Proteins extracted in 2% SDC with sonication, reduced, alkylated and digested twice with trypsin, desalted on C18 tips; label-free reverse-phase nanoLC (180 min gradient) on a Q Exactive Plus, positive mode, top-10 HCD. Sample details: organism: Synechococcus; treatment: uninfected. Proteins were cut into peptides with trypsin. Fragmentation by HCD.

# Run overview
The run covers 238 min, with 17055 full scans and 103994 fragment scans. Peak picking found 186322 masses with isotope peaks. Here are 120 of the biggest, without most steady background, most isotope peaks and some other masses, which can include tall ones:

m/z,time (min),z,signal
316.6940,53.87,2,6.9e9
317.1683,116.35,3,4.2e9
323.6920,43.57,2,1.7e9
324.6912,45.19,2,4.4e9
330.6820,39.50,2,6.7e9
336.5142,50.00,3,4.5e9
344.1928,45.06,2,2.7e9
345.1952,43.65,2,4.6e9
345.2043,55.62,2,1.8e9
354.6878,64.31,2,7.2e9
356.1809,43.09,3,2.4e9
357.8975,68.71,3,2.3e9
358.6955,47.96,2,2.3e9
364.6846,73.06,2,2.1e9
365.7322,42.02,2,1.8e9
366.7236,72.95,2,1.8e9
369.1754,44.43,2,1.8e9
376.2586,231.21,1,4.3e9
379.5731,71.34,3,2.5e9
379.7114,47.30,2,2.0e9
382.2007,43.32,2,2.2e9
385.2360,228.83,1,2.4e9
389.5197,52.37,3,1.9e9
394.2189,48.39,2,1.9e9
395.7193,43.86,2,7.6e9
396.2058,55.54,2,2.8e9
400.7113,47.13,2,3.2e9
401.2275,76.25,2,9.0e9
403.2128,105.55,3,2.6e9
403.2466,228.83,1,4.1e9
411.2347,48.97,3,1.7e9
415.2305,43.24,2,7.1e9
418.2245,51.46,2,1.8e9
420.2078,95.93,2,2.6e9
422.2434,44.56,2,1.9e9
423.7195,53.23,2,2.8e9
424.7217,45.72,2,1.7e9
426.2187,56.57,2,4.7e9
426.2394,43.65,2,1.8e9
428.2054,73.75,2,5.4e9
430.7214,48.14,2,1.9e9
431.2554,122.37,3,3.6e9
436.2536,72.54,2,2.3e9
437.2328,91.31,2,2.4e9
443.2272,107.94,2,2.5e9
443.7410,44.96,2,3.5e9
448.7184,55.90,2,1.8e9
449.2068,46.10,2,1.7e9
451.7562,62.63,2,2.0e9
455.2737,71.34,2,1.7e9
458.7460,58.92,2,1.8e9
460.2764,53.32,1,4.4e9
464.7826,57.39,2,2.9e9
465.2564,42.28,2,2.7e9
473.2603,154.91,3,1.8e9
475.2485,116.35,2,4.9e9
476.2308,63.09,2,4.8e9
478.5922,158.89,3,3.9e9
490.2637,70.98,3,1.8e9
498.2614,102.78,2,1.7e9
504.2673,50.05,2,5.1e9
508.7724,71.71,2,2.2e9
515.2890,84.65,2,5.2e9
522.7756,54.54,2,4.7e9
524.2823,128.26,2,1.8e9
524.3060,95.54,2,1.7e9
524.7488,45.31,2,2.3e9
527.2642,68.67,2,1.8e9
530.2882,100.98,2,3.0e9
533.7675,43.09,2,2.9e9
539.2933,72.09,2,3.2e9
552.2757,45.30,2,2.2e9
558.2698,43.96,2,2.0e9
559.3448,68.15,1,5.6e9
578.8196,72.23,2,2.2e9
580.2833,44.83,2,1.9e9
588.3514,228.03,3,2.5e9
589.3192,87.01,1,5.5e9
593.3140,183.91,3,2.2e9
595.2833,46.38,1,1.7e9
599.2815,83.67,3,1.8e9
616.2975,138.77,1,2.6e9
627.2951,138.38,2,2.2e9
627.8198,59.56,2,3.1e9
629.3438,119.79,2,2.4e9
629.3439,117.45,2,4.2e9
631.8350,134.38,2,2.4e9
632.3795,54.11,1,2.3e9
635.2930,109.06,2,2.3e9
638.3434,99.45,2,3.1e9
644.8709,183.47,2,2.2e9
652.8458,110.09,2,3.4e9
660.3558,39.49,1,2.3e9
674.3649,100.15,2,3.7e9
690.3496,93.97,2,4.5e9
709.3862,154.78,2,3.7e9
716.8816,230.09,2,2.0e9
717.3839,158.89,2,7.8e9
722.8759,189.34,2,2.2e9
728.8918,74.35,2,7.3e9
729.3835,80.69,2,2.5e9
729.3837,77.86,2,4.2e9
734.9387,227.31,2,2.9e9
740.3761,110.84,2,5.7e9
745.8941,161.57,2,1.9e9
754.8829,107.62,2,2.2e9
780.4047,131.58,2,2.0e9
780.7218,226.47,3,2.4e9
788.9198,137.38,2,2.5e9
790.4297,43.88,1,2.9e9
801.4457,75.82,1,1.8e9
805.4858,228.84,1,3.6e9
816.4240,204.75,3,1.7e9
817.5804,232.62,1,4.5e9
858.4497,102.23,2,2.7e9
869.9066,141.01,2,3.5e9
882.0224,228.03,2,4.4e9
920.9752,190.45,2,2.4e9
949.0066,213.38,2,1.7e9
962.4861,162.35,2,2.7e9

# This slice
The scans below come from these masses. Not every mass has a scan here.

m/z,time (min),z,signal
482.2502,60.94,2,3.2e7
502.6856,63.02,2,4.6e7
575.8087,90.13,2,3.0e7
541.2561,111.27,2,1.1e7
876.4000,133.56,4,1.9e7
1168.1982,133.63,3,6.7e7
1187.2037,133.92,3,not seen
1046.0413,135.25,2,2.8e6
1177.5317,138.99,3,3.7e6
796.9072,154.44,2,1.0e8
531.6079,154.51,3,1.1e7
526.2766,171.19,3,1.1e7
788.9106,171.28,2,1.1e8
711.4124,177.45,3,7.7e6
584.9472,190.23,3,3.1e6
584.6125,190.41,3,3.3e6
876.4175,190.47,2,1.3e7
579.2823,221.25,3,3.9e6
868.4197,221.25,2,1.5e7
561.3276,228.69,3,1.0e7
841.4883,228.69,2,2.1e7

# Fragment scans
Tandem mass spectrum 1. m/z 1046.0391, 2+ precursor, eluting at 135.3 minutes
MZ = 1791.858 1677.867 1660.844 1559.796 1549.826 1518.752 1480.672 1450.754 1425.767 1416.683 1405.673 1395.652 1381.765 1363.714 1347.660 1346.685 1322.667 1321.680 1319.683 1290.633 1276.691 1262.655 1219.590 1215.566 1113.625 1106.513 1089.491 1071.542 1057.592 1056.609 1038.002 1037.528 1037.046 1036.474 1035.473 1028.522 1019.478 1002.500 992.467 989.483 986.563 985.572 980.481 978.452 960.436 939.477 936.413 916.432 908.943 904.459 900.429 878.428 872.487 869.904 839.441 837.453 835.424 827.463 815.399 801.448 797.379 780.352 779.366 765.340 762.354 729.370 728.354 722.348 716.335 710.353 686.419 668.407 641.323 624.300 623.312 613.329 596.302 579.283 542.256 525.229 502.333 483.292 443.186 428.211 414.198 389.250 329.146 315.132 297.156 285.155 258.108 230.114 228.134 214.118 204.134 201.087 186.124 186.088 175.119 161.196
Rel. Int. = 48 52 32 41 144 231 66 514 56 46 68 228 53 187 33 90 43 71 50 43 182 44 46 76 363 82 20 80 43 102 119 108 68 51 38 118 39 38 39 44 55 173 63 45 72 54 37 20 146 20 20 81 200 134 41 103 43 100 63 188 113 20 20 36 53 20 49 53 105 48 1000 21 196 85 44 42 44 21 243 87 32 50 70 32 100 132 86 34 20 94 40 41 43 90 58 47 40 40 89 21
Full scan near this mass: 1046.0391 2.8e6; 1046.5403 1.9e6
Assignment: VNAEQVSSYGALADPSLK[Carbamidomethyl]GK, likely
Peak labels:
204.134: y2+ +GK
389.250: y3+ +K[Carbamidomethyl]
502.333: y4+ +L
686.419: y6+ +PS
801.448: y7+ +D
872.487: y8+ +A
985.572: y9+ +L
1056.609: y10+ +A
1113.625: y11+ +G
1276.691: y12+ +Y
1363.714: y13+ +S
1450.754: y14+ +S
1549.826: y15+ +V
1677.867: y16+ +Q
839.441: y16++
939.477: y18++ +AE
214.118: b2+ +VN
285.155: b3+ +A
414.198: b4+ +E
542.256: b5+ +Q
641.323: b6+ +V
728.354: b7+ +S
815.399: b8+ +S
978.452: b9+ +Y
1035.473: b10+ +G
1106.513: b11+ +A
1219.590: b12+ +L
1290.633: b13+ +A
1405.673: b14+ +D
668.407: y6-H2O+
1346.685: y13-NH3+
1660.844: y16-NH3+
525.229: b5-NH3+
623.312: b6-H2O+
624.300: b6-NH3+
710.353: b7-H2O+
797.379: b8-H2O+
960.436: b9-H2O+
1089.491: b11-NH3+
186.124: a2+
613.329: a6+
1037.046: precursor-H2O++
1037.528: precursor-NH3++
186.088: internal-NA
201.087: internal-AE
228.134: internal-QV
230.114: internal-EQ-CO
258.108: internal-EQ
315.132: internal-NAE
329.146: internal-AEQ
428.211: internal-AEQV
443.186: internal-NAEQ
483.292: internal-PSLK[Carbamidomethyl]

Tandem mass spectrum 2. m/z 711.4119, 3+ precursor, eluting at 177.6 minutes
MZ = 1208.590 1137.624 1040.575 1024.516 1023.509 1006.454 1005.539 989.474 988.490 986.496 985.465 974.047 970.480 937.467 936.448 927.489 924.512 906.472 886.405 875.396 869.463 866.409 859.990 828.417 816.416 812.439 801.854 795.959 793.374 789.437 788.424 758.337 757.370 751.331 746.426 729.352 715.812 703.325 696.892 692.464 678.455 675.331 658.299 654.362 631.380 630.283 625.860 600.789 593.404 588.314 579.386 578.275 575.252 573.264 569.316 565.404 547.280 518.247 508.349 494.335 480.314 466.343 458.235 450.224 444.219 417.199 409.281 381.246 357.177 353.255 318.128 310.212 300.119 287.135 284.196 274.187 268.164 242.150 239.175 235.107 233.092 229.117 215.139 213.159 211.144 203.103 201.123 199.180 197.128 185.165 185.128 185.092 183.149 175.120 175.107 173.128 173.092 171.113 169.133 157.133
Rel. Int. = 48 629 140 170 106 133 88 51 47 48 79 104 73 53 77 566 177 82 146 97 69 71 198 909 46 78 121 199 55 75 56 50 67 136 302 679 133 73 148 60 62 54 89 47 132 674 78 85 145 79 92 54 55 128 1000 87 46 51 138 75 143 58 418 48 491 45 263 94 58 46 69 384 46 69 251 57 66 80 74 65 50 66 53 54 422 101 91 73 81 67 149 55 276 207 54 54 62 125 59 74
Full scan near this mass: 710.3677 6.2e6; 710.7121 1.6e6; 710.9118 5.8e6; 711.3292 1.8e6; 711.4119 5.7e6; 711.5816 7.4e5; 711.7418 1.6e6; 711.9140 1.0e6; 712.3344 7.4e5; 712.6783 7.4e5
Assignment: LAVEQVVMPQGRPVELLPR selected as M+1, probable
Peak labels:
175.120: y1+ +R
696.892: y12++
746.426: y13++ +V
795.959: y14++ +V
859.990: y15++ +Q
924.512: y16++ +E
974.047: y17++ +V
185.128: b2+ +LA
284.196: b3+ +V
157.133: a2+

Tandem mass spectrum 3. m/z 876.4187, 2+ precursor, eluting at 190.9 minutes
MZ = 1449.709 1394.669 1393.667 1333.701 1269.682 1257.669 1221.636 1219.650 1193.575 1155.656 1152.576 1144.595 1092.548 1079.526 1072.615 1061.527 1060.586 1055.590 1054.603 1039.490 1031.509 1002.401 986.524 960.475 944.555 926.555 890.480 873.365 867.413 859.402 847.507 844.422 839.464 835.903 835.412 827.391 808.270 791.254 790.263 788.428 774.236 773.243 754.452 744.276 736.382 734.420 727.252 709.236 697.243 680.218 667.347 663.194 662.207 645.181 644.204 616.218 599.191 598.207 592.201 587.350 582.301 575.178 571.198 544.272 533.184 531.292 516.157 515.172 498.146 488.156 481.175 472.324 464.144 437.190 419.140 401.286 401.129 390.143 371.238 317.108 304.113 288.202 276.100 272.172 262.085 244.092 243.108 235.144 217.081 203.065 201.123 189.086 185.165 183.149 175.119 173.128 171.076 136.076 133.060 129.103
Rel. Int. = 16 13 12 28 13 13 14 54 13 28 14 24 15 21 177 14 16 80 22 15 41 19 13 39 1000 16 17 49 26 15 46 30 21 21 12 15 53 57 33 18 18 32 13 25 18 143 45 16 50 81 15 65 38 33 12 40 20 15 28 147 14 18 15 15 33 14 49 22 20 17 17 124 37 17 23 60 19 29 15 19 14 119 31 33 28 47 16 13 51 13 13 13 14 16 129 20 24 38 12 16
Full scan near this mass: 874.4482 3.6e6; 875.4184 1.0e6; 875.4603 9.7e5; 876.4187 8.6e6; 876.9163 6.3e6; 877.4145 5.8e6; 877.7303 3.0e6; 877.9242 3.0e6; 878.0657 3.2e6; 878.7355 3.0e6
Assignment: TDSDNM[Oxidation]QPLFDAILR, confident
Peak labels:
175.119: y1+ +R
288.202: y2+ +L
401.286: y3+ +I
472.324: y4+ +A
587.350: y5+ +D
734.420: y6+ +F
847.507: y7+ +L
944.555: y8+ +P
1072.615: y9+ +Q
1219.650: y10+ +M[Oxidation]
1333.701: y11+ +N
667.347: y11++
217.081: b2+ +TD
304.113: b3+ +S
419.140: b4+ +D
533.184: b5+ +N
680.218: b6+ +M[Oxidation]
808.270: b7+ +Q
1054.603: y9-H2O+
1055.590: y9-NH3+
1155.656: y10-CH4SO+
401.129: b4-H2O+
515.172: b5-H2O+
516.157: b5-NH3+
616.218: b6-CH4SO+
662.207: b6-H2O+
663.194: b6-NH3+
744.276: b7-CH4SO+
790.263: b7-H2O+
791.254: b7-NH3+
189.086: a2+
844.422: precursor-CH4SO++
867.413: precursor-H2O++
203.065: internal-DS
262.085: internal-NM[Oxidation]
276.100: internal-M[Oxidation]Q
317.108: internal-SDN
390.143: internal-NM[Oxidation]Q
464.144: internal-SDNM[Oxidation]
544.272: internal-PLFDA

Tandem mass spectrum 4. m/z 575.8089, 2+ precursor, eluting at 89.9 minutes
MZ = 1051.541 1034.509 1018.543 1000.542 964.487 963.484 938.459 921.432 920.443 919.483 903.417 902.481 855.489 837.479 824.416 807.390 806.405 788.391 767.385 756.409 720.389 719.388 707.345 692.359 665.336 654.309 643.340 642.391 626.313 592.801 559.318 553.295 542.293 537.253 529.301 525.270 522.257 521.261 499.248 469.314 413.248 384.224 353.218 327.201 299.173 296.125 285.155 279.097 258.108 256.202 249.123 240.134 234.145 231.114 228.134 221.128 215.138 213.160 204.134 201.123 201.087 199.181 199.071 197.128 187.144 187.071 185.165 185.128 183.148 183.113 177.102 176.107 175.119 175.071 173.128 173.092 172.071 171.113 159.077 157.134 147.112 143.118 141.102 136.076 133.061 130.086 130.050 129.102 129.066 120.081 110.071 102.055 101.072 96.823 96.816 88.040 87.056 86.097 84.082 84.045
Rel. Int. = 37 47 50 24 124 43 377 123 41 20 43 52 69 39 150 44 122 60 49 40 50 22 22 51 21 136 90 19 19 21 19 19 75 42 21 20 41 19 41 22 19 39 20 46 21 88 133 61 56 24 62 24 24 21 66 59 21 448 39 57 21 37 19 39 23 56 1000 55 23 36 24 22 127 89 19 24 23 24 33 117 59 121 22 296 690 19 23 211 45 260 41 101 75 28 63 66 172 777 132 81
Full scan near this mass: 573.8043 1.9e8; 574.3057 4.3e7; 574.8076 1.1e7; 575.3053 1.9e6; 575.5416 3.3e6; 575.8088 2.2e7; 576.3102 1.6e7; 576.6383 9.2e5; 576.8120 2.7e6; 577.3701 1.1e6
Assignment: VLNGLKETYN, confident
Peak labels:
133.061: y1+ +N
296.125: y2+ +Y
654.309: y5+ +KET
767.385: y6+ +L
824.416: y7+ +G
938.459: y8+ +N
1051.541: y9+ +L
213.160: b2+ +VL
327.201: b3+ +N
384.224: b4+ +G
855.489: b8+
1018.543: b9+ +Y
279.097: y2-NH3+
806.405: y7-H2O+
807.390: y7-NH3+
920.443: y8-H2O+
921.432: y8-NH3+
1034.509: y9-NH3+
837.479: b8-H2O+
1000.542: b9-H2O+
185.165: a2+
143.118: internal-GL-CO
171.113: internal-GL
172.071: internal-NG
228.134: internal-LN
285.155: internal-LNG
413.248: internal-NGLK
522.257: internal-KETY
84.045: imm(E-H2O)
84.082: imm(K-NH3)
86.097: imm(L/I)
87.056: imm(N)
102.055: imm(E)
136.076: imm(Y)

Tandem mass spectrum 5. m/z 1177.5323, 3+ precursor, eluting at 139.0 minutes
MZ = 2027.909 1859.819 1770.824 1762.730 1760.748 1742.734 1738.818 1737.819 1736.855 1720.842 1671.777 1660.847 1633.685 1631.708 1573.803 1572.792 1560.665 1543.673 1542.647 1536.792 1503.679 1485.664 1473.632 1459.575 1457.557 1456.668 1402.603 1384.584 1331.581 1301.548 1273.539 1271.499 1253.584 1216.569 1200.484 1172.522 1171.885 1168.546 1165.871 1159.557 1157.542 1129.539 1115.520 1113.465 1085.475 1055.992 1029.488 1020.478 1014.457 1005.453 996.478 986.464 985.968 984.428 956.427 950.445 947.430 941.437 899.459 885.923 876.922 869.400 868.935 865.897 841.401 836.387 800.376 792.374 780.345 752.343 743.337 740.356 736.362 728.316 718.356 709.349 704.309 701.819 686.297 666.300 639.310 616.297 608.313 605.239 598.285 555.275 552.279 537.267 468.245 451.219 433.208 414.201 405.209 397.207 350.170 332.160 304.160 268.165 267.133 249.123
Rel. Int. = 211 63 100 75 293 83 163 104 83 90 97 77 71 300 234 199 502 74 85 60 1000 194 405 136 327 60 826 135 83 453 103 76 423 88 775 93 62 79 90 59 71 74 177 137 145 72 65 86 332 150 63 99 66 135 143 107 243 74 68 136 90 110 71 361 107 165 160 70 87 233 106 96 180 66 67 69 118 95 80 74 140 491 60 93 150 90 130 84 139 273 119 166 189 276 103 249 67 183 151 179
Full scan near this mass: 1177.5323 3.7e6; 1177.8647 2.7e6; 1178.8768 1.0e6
Assignment: unassigned

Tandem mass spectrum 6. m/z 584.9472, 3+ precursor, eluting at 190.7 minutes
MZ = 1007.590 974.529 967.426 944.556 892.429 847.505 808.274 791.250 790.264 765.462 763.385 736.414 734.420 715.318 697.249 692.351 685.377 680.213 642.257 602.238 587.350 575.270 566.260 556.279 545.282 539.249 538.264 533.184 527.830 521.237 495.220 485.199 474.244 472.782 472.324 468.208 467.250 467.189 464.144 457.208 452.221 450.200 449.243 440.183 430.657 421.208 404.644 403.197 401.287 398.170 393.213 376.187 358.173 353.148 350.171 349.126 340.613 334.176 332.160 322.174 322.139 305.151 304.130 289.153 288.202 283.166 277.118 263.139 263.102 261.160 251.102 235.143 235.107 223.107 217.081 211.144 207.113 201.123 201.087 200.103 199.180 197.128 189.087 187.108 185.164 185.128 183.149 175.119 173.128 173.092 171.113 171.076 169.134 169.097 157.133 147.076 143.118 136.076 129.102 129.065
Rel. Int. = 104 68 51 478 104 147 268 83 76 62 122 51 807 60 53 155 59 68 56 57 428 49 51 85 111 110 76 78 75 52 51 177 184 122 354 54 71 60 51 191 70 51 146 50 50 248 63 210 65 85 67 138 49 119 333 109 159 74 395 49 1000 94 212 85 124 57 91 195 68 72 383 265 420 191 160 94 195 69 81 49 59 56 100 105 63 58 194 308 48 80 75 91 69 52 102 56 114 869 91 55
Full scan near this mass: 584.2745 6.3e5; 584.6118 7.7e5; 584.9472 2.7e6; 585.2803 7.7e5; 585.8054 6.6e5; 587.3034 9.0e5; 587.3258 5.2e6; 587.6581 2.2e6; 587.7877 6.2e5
Assignment: TDSDNM[Oxidation]QPLFDAILR selected as M+1, confident
Peak labels:
175.119: y1+ +R
288.202: y2+ +L
401.287: y3+ +I
472.324: y4+ +A
587.350: y5+ +D
734.420: y6+ +F
847.505: y7+ +L
944.556: y8+ +P
472.782: y8++
217.081: b2+ +TD
533.184: b5+ +SDN
680.213: b6+ +M[Oxidation]
808.274: b7+ +Q
790.264: b7-H2O+
791.250: b7-NH3+
189.087: a2+
376.187: internal-LFD
464.144: internal-SDNM[Oxidation]

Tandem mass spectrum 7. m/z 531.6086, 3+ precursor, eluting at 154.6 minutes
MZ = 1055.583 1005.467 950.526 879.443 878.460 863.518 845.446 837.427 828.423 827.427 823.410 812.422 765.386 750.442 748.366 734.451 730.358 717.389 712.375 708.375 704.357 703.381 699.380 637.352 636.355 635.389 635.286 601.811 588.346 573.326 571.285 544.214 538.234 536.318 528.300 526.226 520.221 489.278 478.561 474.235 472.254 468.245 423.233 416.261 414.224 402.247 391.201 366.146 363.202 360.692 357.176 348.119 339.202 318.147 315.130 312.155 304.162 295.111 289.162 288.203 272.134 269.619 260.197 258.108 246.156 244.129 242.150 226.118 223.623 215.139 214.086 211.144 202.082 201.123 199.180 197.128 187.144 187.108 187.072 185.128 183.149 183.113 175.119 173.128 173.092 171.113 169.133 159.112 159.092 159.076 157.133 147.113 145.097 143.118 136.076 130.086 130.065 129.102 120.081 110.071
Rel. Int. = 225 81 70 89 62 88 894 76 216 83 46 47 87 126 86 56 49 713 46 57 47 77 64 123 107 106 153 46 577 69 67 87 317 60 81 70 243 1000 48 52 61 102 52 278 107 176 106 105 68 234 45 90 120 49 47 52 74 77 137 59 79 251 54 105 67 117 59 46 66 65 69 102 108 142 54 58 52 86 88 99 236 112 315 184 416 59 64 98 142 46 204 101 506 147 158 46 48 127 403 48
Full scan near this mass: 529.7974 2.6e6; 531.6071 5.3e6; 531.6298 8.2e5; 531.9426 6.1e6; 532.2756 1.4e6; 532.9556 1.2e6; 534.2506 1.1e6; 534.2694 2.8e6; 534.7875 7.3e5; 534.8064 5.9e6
Assignment: TAAFM[Oxidation]PLQEVSINR, confident
Peak labels:
175.119: y1+ +R
289.162: y2+ +N
402.247: y3+ +I
489.278: y4+ +S
588.346: y5+ +V
717.389: y6+ +E
845.446: y7+ +Q
1055.583: y9+ +PL
528.300: y9++
601.811: y10++ +M[Oxidation]
173.092: b2+ +TA
244.129: b3+ +A
391.201: b4+ +F
538.234: b5+ +M[Oxidation]
635.286: b6+ +P
748.366: b7+ +L
1005.467: b9+ +QE
272.134: y2-NH3+
472.254: y4-NH3+
699.380: y6-H2O+
828.423: y7-NH3+
414.224: y7-H2O++
226.118: b3-H2O+
474.235: b5-CH4SO+
520.221: b5-H2O+
571.285: b6-CH4SO+
730.358: b7-H2O+
145.097: a2+
363.202: a4+
159.112: internal-VS-CO
173.128: internal-SI-CO
183.113: internal-SI-H2O
183.149: internal-PL-CO
187.108: internal-VS
201.123: internal-SI
211.144: internal-PL
242.150: internal-LQ
258.108: internal-QE
295.111: internal-FM[Oxidation]
339.202: internal-PLQ
357.176: internal-QEV
366.146: internal-AFM[Oxidation]
468.245: internal-PLQE
120.081: imm(F)

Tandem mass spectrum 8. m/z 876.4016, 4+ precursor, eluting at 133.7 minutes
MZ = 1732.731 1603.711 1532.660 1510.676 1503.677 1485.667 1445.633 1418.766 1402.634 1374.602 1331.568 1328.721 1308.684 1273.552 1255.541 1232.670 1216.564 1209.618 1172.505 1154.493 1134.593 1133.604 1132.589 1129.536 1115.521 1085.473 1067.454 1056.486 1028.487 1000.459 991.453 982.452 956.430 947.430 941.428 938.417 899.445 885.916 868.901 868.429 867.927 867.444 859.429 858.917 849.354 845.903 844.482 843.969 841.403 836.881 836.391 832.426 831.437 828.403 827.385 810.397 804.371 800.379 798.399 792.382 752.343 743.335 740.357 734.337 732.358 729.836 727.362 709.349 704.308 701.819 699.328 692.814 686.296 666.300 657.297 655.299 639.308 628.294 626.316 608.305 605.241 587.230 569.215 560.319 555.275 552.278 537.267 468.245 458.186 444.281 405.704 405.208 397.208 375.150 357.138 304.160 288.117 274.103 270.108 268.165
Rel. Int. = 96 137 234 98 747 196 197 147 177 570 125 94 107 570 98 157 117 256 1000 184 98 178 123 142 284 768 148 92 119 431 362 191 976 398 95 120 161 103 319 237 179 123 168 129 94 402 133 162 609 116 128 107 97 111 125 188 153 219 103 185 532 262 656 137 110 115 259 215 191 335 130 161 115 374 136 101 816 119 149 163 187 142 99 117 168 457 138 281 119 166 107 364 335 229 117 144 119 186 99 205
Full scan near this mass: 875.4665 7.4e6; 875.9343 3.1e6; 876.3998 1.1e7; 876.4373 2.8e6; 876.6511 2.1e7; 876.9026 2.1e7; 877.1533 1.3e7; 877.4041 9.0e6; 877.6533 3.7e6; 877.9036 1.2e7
Assignment: SDATTEVKDPATDATPAVEASATTSEDTTSFTER, confident
Peak labels:
304.160: y2+ +ER
405.208: y3+ +T
552.278: y4+ +F
639.308: y5+ +S
740.357: y6+ +T
841.403: y7+ +T
956.430: y8+ +D
1085.473: y9+ +E
1172.505: y10+ +S
1273.552: y11+ +T
1374.602: y12+ +T
1445.633: y13+ +A
1532.660: y14+ +S
1603.711: y15+ +A
1000.459: y19++
274.103: b3+ +SDA
375.150: b4+ +T
605.241: b6+ +TE
704.308: b7+ +V
947.430: b9+ +KD
1115.521: b11+ +PA
1216.564: b12+ +T
666.300: b13++ +D
1402.634: b14+ +A
701.819: b14++
1503.677: b15+ +T
752.343: b15++
836.391: b17++ +PA
885.916: b18++ +V
938.417: y8-H2O+
1067.454: y9-H2O+
1154.493: y10-H2O+
1255.541: y11-H2O+
991.453: y19-H2O++
357.138: b4-H2O+
458.186: b5-H2O+
587.230: b6-H2O+
686.296: b7-H2O+
657.297: b13-H2O++
692.814: b14-H2O++
1485.667: b15-H2O+
743.335: b15-H2O++
827.385: b17-H2O++
941.428: b19-H2O++
1056.486: b22-NH3++
268.165: internal-PAV
270.108: internal-DAT-H2O
288.117: internal-DAT
397.208: internal-PAVE
468.245: internal-PAVEA
555.275: internal-PAVEAS

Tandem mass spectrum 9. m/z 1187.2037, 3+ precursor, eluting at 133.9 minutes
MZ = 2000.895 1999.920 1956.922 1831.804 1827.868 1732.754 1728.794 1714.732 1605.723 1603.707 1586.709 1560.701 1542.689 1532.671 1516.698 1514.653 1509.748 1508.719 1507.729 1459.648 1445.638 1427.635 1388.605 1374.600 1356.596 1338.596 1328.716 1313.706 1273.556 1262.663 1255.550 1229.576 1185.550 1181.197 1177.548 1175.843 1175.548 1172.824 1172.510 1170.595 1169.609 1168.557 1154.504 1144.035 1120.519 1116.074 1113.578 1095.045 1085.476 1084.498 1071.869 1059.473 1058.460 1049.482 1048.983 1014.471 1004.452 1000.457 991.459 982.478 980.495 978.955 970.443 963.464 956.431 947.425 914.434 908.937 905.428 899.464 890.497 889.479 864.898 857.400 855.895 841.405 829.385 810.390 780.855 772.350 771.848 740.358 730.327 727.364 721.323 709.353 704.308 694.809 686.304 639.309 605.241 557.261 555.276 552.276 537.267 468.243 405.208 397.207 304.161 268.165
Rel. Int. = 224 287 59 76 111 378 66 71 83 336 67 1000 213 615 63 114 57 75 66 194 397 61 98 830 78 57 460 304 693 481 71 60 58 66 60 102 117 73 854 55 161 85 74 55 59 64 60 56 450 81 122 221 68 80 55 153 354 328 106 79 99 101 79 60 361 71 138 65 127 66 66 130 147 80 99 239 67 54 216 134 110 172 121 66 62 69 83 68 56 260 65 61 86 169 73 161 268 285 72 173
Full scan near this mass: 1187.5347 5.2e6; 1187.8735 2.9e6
Compared with scan 8, this peptide measures about 57.01 Da heavier. Recurring here: scan 8's y9+, y10+, y11+, y12+, y13+, y14+, y15+ and y19++. Moved by the same mass, divided by the ion's charge: scan 8's b9+ to 1004.452, b13++ to 694.809, b14+ to 1459.648, b14++ to 730.327, b15+ to 1560.701.
Assignment: SDATTEVK[Carbamidomethyl]DPATDATPAVEASATTSEDTTSFTER, possible; or SDATTEVKD[Carbamidomethyl]PATDATPAVEASATTSEDTTSFTER, unlikely
Peak labels (first sequence):
304.161: y2+ +ER
405.208: y3+ +T
552.276: y4+ +F
639.309: y5+ +S
740.358: y6+ +T
841.405: y7+ +T
956.431: y8+ +D
1085.476: y9+ +E
1172.510: y10+ +S
1273.556: y11+ +T
1374.600: y12+ +T
1445.638: y13+ +A
1532.671: y14+ +S
1603.707: y15+ +A
1732.754: y16+ +E
1831.804: y17+ +V
1999.920: y19+ +PA
1000.457: y19++
605.241: b6+
704.308: b7+ +V
1004.452: b9+ +K[Carbamidomethyl]D
1388.605: b13+
694.809: b13++
1459.648: b14+ +A
730.327: b14++
1560.701: b15+ +T
780.855: b15++
829.385: b16++ +P
1728.794: b17+ +A
864.898: b17++
1827.868: b18+ +V
914.434: b18++
1956.922: b19+ +E
978.955: b19++
1014.471: b20++ +A
1144.035: b23++ +SAT
1154.504: y10-H2O+
1255.550: y11-H2O+
1356.596: y12-H2O+
1427.635: y13-H2O+
1514.653: y14-H2O+
1714.732: y16-H2O+
991.459: y19-H2O++
686.304: b7-H2O+
721.323: b14-H2O++
771.848: b15-H2O++
772.350: b15-NH3++
855.895: b17-H2O++
905.428: b18-H2O++
970.443: b19-NH3++
1048.983: b21-H2O++
1049.482: b21-NH3++
1185.550: b24-H2O++
1181.197: precursor-H2O+++
268.165: internal-PAV
397.207: internal-PAVE
468.243: internal-PAVEA
555.276: internal-PAVEAS

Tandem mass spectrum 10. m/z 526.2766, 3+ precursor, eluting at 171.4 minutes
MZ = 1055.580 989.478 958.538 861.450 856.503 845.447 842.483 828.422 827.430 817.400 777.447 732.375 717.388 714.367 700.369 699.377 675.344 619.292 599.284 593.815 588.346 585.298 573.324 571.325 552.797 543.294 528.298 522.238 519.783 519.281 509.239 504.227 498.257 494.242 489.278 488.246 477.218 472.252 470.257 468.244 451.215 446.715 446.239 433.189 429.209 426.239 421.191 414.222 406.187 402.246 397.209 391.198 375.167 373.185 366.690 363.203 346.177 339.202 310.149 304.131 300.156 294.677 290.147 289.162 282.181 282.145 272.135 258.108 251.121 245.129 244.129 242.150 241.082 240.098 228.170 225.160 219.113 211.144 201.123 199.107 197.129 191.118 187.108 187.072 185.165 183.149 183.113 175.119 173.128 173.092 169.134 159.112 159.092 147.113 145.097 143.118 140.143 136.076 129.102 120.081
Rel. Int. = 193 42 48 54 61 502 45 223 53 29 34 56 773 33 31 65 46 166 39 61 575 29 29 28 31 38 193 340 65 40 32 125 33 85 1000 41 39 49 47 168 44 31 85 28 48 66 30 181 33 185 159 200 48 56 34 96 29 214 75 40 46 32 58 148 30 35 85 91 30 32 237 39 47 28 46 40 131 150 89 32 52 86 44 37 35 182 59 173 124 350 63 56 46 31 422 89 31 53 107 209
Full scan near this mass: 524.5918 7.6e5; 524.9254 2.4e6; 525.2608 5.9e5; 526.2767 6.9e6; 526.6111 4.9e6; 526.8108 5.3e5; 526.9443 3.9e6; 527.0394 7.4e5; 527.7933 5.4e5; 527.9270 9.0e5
Relative to scan 7, this peptide measures about 16.00 Da lighter. Shared peaks include that scan's y2+, y3+, y4+, y5+, y6+, y7+, y9+ and y9++. Shifted by that mass, divided by the ion's charge: scan 7's b5+ to 522.238, b6+ to 619.292, b7+ to 732.375, b9+ to 989.478, y10++ to 593.815.
Assignment: TAAFMPLQEVSINR, confident
Peak labels:
175.119: y1+ +R
289.162: y2+ +N
402.246: y3+ +I
489.278: y4+ +S
588.346: y5+ +V
294.677: y5++
717.388: y6+ +E
845.447: y7+ +Q
958.538: y8+ +L
1055.580: y9+ +P
528.298: y9++
593.815: y10++ +M
173.092: b2+ +TA
244.129: b3+ +A
391.198: b4+ +F
522.238: b5+ +M
619.292: b6+ +P
732.375: b7+ +L
989.478: b9+ +QE
272.135: y2-NH3+
472.252: y4-NH3+
571.325: y5-NH3+
699.377: y6-H2O+
700.369: y6-NH3+
827.430: y7-H2O+
828.422: y7-NH3+
414.222: y7-H2O++
519.783: y9-NH3++
585.298: y10-NH3++
373.185: b4-H2O+
504.227: b5-H2O+
714.367: b7-H2O+
145.097: a2+
363.203: a4+
494.242: a5+
159.112: internal-VS-CO
173.128: internal-SI-CO
183.113: internal-SI-H2O
183.149: internal-PL-CO
187.108: internal-VS
191.118: internal-AF-CO
201.123: internal-SI
211.144: internal-PL
219.113: internal-AF
240.098: internal-QE-H2O
242.150: internal-LQ
258.108: internal-QE
339.202: internal-PLQ
421.191: internal-AAFM
468.244: internal-PLQE
120.081: imm(F)

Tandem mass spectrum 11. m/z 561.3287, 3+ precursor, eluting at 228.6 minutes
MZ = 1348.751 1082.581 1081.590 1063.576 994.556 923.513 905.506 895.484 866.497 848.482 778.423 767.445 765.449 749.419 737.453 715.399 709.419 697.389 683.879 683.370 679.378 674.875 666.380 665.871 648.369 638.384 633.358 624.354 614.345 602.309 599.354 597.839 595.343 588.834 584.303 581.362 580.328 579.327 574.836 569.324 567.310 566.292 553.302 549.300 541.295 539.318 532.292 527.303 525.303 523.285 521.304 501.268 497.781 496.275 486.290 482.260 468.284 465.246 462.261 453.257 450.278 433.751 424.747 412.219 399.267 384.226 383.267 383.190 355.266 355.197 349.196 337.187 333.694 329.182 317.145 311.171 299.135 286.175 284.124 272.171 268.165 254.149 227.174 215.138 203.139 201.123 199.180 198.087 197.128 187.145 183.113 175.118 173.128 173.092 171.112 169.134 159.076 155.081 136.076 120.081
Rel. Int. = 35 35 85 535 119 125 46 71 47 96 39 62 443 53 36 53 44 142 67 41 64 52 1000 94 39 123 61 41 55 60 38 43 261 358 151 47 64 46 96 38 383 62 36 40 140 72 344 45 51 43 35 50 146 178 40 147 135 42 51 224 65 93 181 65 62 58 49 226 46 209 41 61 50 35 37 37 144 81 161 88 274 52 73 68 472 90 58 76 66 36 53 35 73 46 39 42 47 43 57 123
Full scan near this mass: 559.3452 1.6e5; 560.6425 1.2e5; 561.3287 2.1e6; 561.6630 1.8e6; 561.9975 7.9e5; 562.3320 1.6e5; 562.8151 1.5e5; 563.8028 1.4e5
Assignment: VPADVLAVTGASIATLLA, probable
Peak labels:
203.139: y2+ +LA
197.128: b2+ +VP
268.165: b3+ +A
383.190: b4+ +D
482.260: b5+ +V
595.343: b6+ +L
666.380: b7+ +A
765.449: b8+ +V
866.497: b9+ +T
923.513: b10+ +G
994.556: b11+ +A
1081.590: b12+ +S
648.369: b7-H2O+
848.482: b9-H2O+
905.506: b10-H2O+
1063.576: b12-H2O+
1348.751: b15-H2O+
169.134: a2+
355.197: a4+
638.384: a7+
737.453: a8+
284.124: internal-PAD
286.175: internal-IAT
317.145: internal-TGAS
329.182: internal-AVTG
383.267: internal-VLAV
496.275: internal-PADVL
567.310: internal-PADVLA

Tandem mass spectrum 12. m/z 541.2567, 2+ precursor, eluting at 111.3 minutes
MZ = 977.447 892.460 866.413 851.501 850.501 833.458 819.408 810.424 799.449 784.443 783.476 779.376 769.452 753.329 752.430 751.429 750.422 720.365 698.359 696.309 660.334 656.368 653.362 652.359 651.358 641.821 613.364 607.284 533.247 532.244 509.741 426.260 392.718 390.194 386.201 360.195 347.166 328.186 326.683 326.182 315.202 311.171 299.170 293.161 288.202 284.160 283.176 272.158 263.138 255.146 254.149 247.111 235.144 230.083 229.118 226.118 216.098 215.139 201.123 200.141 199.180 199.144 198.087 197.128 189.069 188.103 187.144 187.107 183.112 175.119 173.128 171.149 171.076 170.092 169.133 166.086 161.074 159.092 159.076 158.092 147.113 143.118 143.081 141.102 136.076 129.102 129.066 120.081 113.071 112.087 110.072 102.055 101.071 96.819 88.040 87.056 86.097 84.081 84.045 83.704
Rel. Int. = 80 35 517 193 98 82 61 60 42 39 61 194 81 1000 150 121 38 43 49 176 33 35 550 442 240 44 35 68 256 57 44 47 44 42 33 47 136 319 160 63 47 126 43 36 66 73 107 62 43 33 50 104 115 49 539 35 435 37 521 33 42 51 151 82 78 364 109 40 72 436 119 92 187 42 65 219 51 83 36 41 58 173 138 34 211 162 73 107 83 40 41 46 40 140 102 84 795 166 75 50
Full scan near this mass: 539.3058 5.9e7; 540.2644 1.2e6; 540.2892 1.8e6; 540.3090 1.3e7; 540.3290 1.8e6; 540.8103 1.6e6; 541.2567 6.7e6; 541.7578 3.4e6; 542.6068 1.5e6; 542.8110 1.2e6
Assignment: NTLGYWGDR, confident
Peak labels:
175.119: y1+ +R
347.166: y3+ +GD
533.247: y4+ +W
696.309: y5+ +Y
753.329: y6+ +G
866.413: y7+ +L
216.098: b2+ +NT
386.201: b4+ +LG
158.092: y1-NH3+
198.087: b2-H2O+
311.171: b3-H2O+
87.056: a1+
188.103: a2+
532.244: precursor-H2O++
254.149: internal-TLG-H2O
272.158: internal-TLG
86.097: imm(L/I)
88.040: imm(D)
112.087: imm(R-NH3)
136.076: imm(Y)
159.092: imm(W)

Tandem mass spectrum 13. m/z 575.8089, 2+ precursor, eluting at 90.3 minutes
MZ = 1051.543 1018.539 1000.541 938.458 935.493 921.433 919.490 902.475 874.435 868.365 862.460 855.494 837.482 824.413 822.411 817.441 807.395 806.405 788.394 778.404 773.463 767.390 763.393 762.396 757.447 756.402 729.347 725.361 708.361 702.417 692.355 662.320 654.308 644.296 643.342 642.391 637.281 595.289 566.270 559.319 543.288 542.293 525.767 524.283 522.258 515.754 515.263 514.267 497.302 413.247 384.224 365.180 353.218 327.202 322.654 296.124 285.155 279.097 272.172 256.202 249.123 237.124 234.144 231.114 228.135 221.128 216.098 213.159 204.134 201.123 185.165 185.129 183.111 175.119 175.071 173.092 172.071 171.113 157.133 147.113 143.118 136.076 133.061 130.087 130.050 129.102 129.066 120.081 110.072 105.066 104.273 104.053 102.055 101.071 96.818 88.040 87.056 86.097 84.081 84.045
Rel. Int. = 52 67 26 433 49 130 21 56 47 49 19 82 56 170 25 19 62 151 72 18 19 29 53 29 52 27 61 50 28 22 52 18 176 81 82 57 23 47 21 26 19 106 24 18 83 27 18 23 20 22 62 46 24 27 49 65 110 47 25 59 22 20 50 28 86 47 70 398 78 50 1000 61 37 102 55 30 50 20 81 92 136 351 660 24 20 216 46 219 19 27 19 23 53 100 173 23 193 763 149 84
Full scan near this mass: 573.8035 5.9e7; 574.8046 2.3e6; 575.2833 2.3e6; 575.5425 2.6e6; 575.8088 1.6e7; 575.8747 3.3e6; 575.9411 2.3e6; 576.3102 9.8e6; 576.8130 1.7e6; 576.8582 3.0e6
The same precursor as scan 4 and at about the same time. Shared peaks include that scan's b8+, y1+, y2+, y5+, y6+, y7+, y8+ and y9+.
Assignment: VLNGLKETYN, confident
Peak labels:
133.061: y1+ +N
296.124: y2+ +Y
654.308: y5+ +KET
767.390: y6+ +L
824.413: y7+ +G
938.458: y8+ +N
1051.543: y9+ +L
213.159: b2+ +VL
327.202: b3+ +N
384.224: b4+ +G
855.494: b8+
279.097: y2-NH3+
637.281: y5-NH3+
806.405: y7-H2O+
807.395: y7-NH3+
921.433: y8-NH3+
837.482: b8-H2O+
1000.541: b9-H2O+
185.165: a2+
143.118: internal-GL-CO
171.113: internal-GL
172.071: internal-NG
228.135: internal-LN
285.155: internal-LNG
413.247: internal-NGLK
522.258: internal-KETY
84.045: imm(E-H2O)
84.081: imm(K-NH3)
86.097: imm(L/I)
87.056: imm(N)
102.055: imm(E)
136.076: imm(Y)

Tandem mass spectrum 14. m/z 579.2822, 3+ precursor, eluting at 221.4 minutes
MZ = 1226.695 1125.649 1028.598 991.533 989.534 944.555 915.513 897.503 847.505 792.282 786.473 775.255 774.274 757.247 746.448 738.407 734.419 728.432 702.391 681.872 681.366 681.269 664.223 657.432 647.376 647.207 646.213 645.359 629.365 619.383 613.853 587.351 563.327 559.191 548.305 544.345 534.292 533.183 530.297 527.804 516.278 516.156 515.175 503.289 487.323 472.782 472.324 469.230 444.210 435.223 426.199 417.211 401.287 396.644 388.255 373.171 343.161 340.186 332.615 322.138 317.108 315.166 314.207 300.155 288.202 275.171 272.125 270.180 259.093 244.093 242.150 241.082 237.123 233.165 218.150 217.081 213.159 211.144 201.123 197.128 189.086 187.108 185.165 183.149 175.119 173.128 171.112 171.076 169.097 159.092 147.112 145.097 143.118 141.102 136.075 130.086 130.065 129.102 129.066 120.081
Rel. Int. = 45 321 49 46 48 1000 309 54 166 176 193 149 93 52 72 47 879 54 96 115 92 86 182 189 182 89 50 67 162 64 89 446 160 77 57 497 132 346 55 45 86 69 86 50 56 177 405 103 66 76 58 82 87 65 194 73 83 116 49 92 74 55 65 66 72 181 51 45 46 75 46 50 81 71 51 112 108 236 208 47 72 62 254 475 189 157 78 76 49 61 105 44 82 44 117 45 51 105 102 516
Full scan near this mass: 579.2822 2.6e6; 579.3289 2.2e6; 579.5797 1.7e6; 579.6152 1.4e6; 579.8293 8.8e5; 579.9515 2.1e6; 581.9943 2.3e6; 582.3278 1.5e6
Relative to scan 3, this peptide measures about 16.00 Da lighter. Recurring here: that scan's y1+, y2+, y3+, y4+, y5+, y6+, y7+ and y8+. Shifted by that mass: scan 3's b6+ to 664.223, b7+ to 792.282.
Assignment: TDSDNMQPLFDAILR, confident
Peak labels:
175.119: y1+ +R
288.202: y2+ +L
401.287: y3+ +I
472.324: y4+ +A
587.351: y5+ +D
734.419: y6+ +F
847.505: y7+ +L
944.555: y8+ +P
472.782: y8++
217.081: b2+ +TD
533.183: b5+ +SDN
664.223: b6+ +M
792.282: b7+ +Q
527.804: y9-H2O++
515.175: b5-H2O+
516.156: b5-NH3+
646.213: b6-H2O+
774.274: b7-H2O+
775.255: b7-NH3+
189.086: a2+
300.155: internal-DAI
317.108: internal-SDN
120.081: imm(F)
Probable co-eluting peptide: LVTYGIVAGDVTPIEEIGVIGAK/4 at m/z 579.33, with y1+ 147.112, b2+ 213.159, y2+ 218.150, y3+ 275.171, b3+ 314.207, y4+ 388.255, y5+ 487.323, b5+ 534.292, y6+ 544.345, b6+ 647.376, y7+ 657.432, b7+ 746.448, y8+ 786.473, y9+ 915.513, b10+ 989.534, y10+ 1028.598, y11+ 1125.649, y12+ 1226.695

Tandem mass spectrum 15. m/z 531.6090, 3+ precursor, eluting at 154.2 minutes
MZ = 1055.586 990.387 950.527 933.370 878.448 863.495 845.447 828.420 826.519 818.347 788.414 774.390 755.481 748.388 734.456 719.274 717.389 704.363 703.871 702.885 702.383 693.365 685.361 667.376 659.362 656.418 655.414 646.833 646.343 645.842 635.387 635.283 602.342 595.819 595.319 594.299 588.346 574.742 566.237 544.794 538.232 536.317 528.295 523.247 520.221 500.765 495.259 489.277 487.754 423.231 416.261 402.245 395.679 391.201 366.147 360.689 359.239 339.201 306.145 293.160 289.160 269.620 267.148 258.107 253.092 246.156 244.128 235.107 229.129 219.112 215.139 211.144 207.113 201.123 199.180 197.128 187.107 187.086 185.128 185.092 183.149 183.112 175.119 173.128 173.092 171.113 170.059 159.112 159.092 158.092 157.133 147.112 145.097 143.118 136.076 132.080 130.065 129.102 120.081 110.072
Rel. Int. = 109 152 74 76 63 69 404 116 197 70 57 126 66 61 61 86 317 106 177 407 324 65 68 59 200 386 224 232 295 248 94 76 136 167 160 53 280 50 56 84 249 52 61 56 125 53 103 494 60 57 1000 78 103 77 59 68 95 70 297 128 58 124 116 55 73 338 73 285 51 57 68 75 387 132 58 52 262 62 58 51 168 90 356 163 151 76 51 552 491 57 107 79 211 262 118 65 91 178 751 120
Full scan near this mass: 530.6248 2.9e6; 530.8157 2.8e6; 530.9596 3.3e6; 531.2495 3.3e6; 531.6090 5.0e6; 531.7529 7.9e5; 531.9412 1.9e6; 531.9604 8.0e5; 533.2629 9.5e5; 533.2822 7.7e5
Same precursor as scan 7 and at about the same time. Shared peaks include scan 7's y2+, y3+, y4+, y5+, y6+, y7+, y9+ and y9++.
Assignment: TAAFM[Oxidation]PLQEVSINR, confident
Peak labels:
175.119: y1+ +R
289.160: y2+ +N
402.245: y3+ +I
489.277: y4+ +S
588.346: y5+ +V
717.389: y6+ +E
845.447: y7+ +Q
423.231: y7++
1055.586: y9+ +PL
528.295: y9++
173.092: b2+ +TA
244.128: b3+ +A
391.201: b4+ +F
538.232: b5+ +M[Oxidation]
635.283: b6+ +P
158.092: y1-NH3+
828.420: y7-NH3+
520.221: b5-H2O+
145.097: a2+
339.201: internal-PLQ
366.147: internal-AFM[Oxidation]
120.081: imm(F)

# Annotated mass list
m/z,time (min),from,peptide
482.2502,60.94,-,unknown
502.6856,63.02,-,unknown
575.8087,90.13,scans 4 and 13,VLNGLKETYN
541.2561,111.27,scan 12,NTLGYWGDR
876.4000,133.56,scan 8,SDATTEVKDPATDATPAVEASATTSEDTTSFTER
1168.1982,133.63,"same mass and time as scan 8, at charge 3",SDATTEVKDPATDATPAVEASATTSEDTTSFTER
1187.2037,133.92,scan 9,SDATTEVK[Carbamidomethyl]DPATDATPAVEASATTSEDTTSFTER (uncertain)
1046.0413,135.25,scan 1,VNAEQVSSYGALADPSLK[Carbamidomethyl]GK (uncertain)
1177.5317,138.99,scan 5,unknown
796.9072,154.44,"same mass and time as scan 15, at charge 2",TAAFM[Oxidation]PLQEVSINR
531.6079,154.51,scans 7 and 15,TAAFM[Oxidation]PLQEVSINR
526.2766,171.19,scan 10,TAAFMPLQEVSINR
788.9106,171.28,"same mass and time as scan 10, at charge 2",TAAFMPLQEVSINR
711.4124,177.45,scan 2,LAVEQVVMPQGRPVELLPR selected as M+1
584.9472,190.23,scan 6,TDSDNM[Oxidation]QPLFDAILR selected as M+1
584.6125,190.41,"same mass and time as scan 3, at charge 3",TDSDNM[Oxidation]QPLFDAILR
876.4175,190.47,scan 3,TDSDNM[Oxidation]QPLFDAILR
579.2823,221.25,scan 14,TDSDNMQPLFDAILR
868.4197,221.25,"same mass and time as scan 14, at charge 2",TDSDNMQPLFDAILR
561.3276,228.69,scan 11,VPADVLAVTGASIATLLA
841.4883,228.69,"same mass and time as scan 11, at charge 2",VPADVLAVTGASIATLLA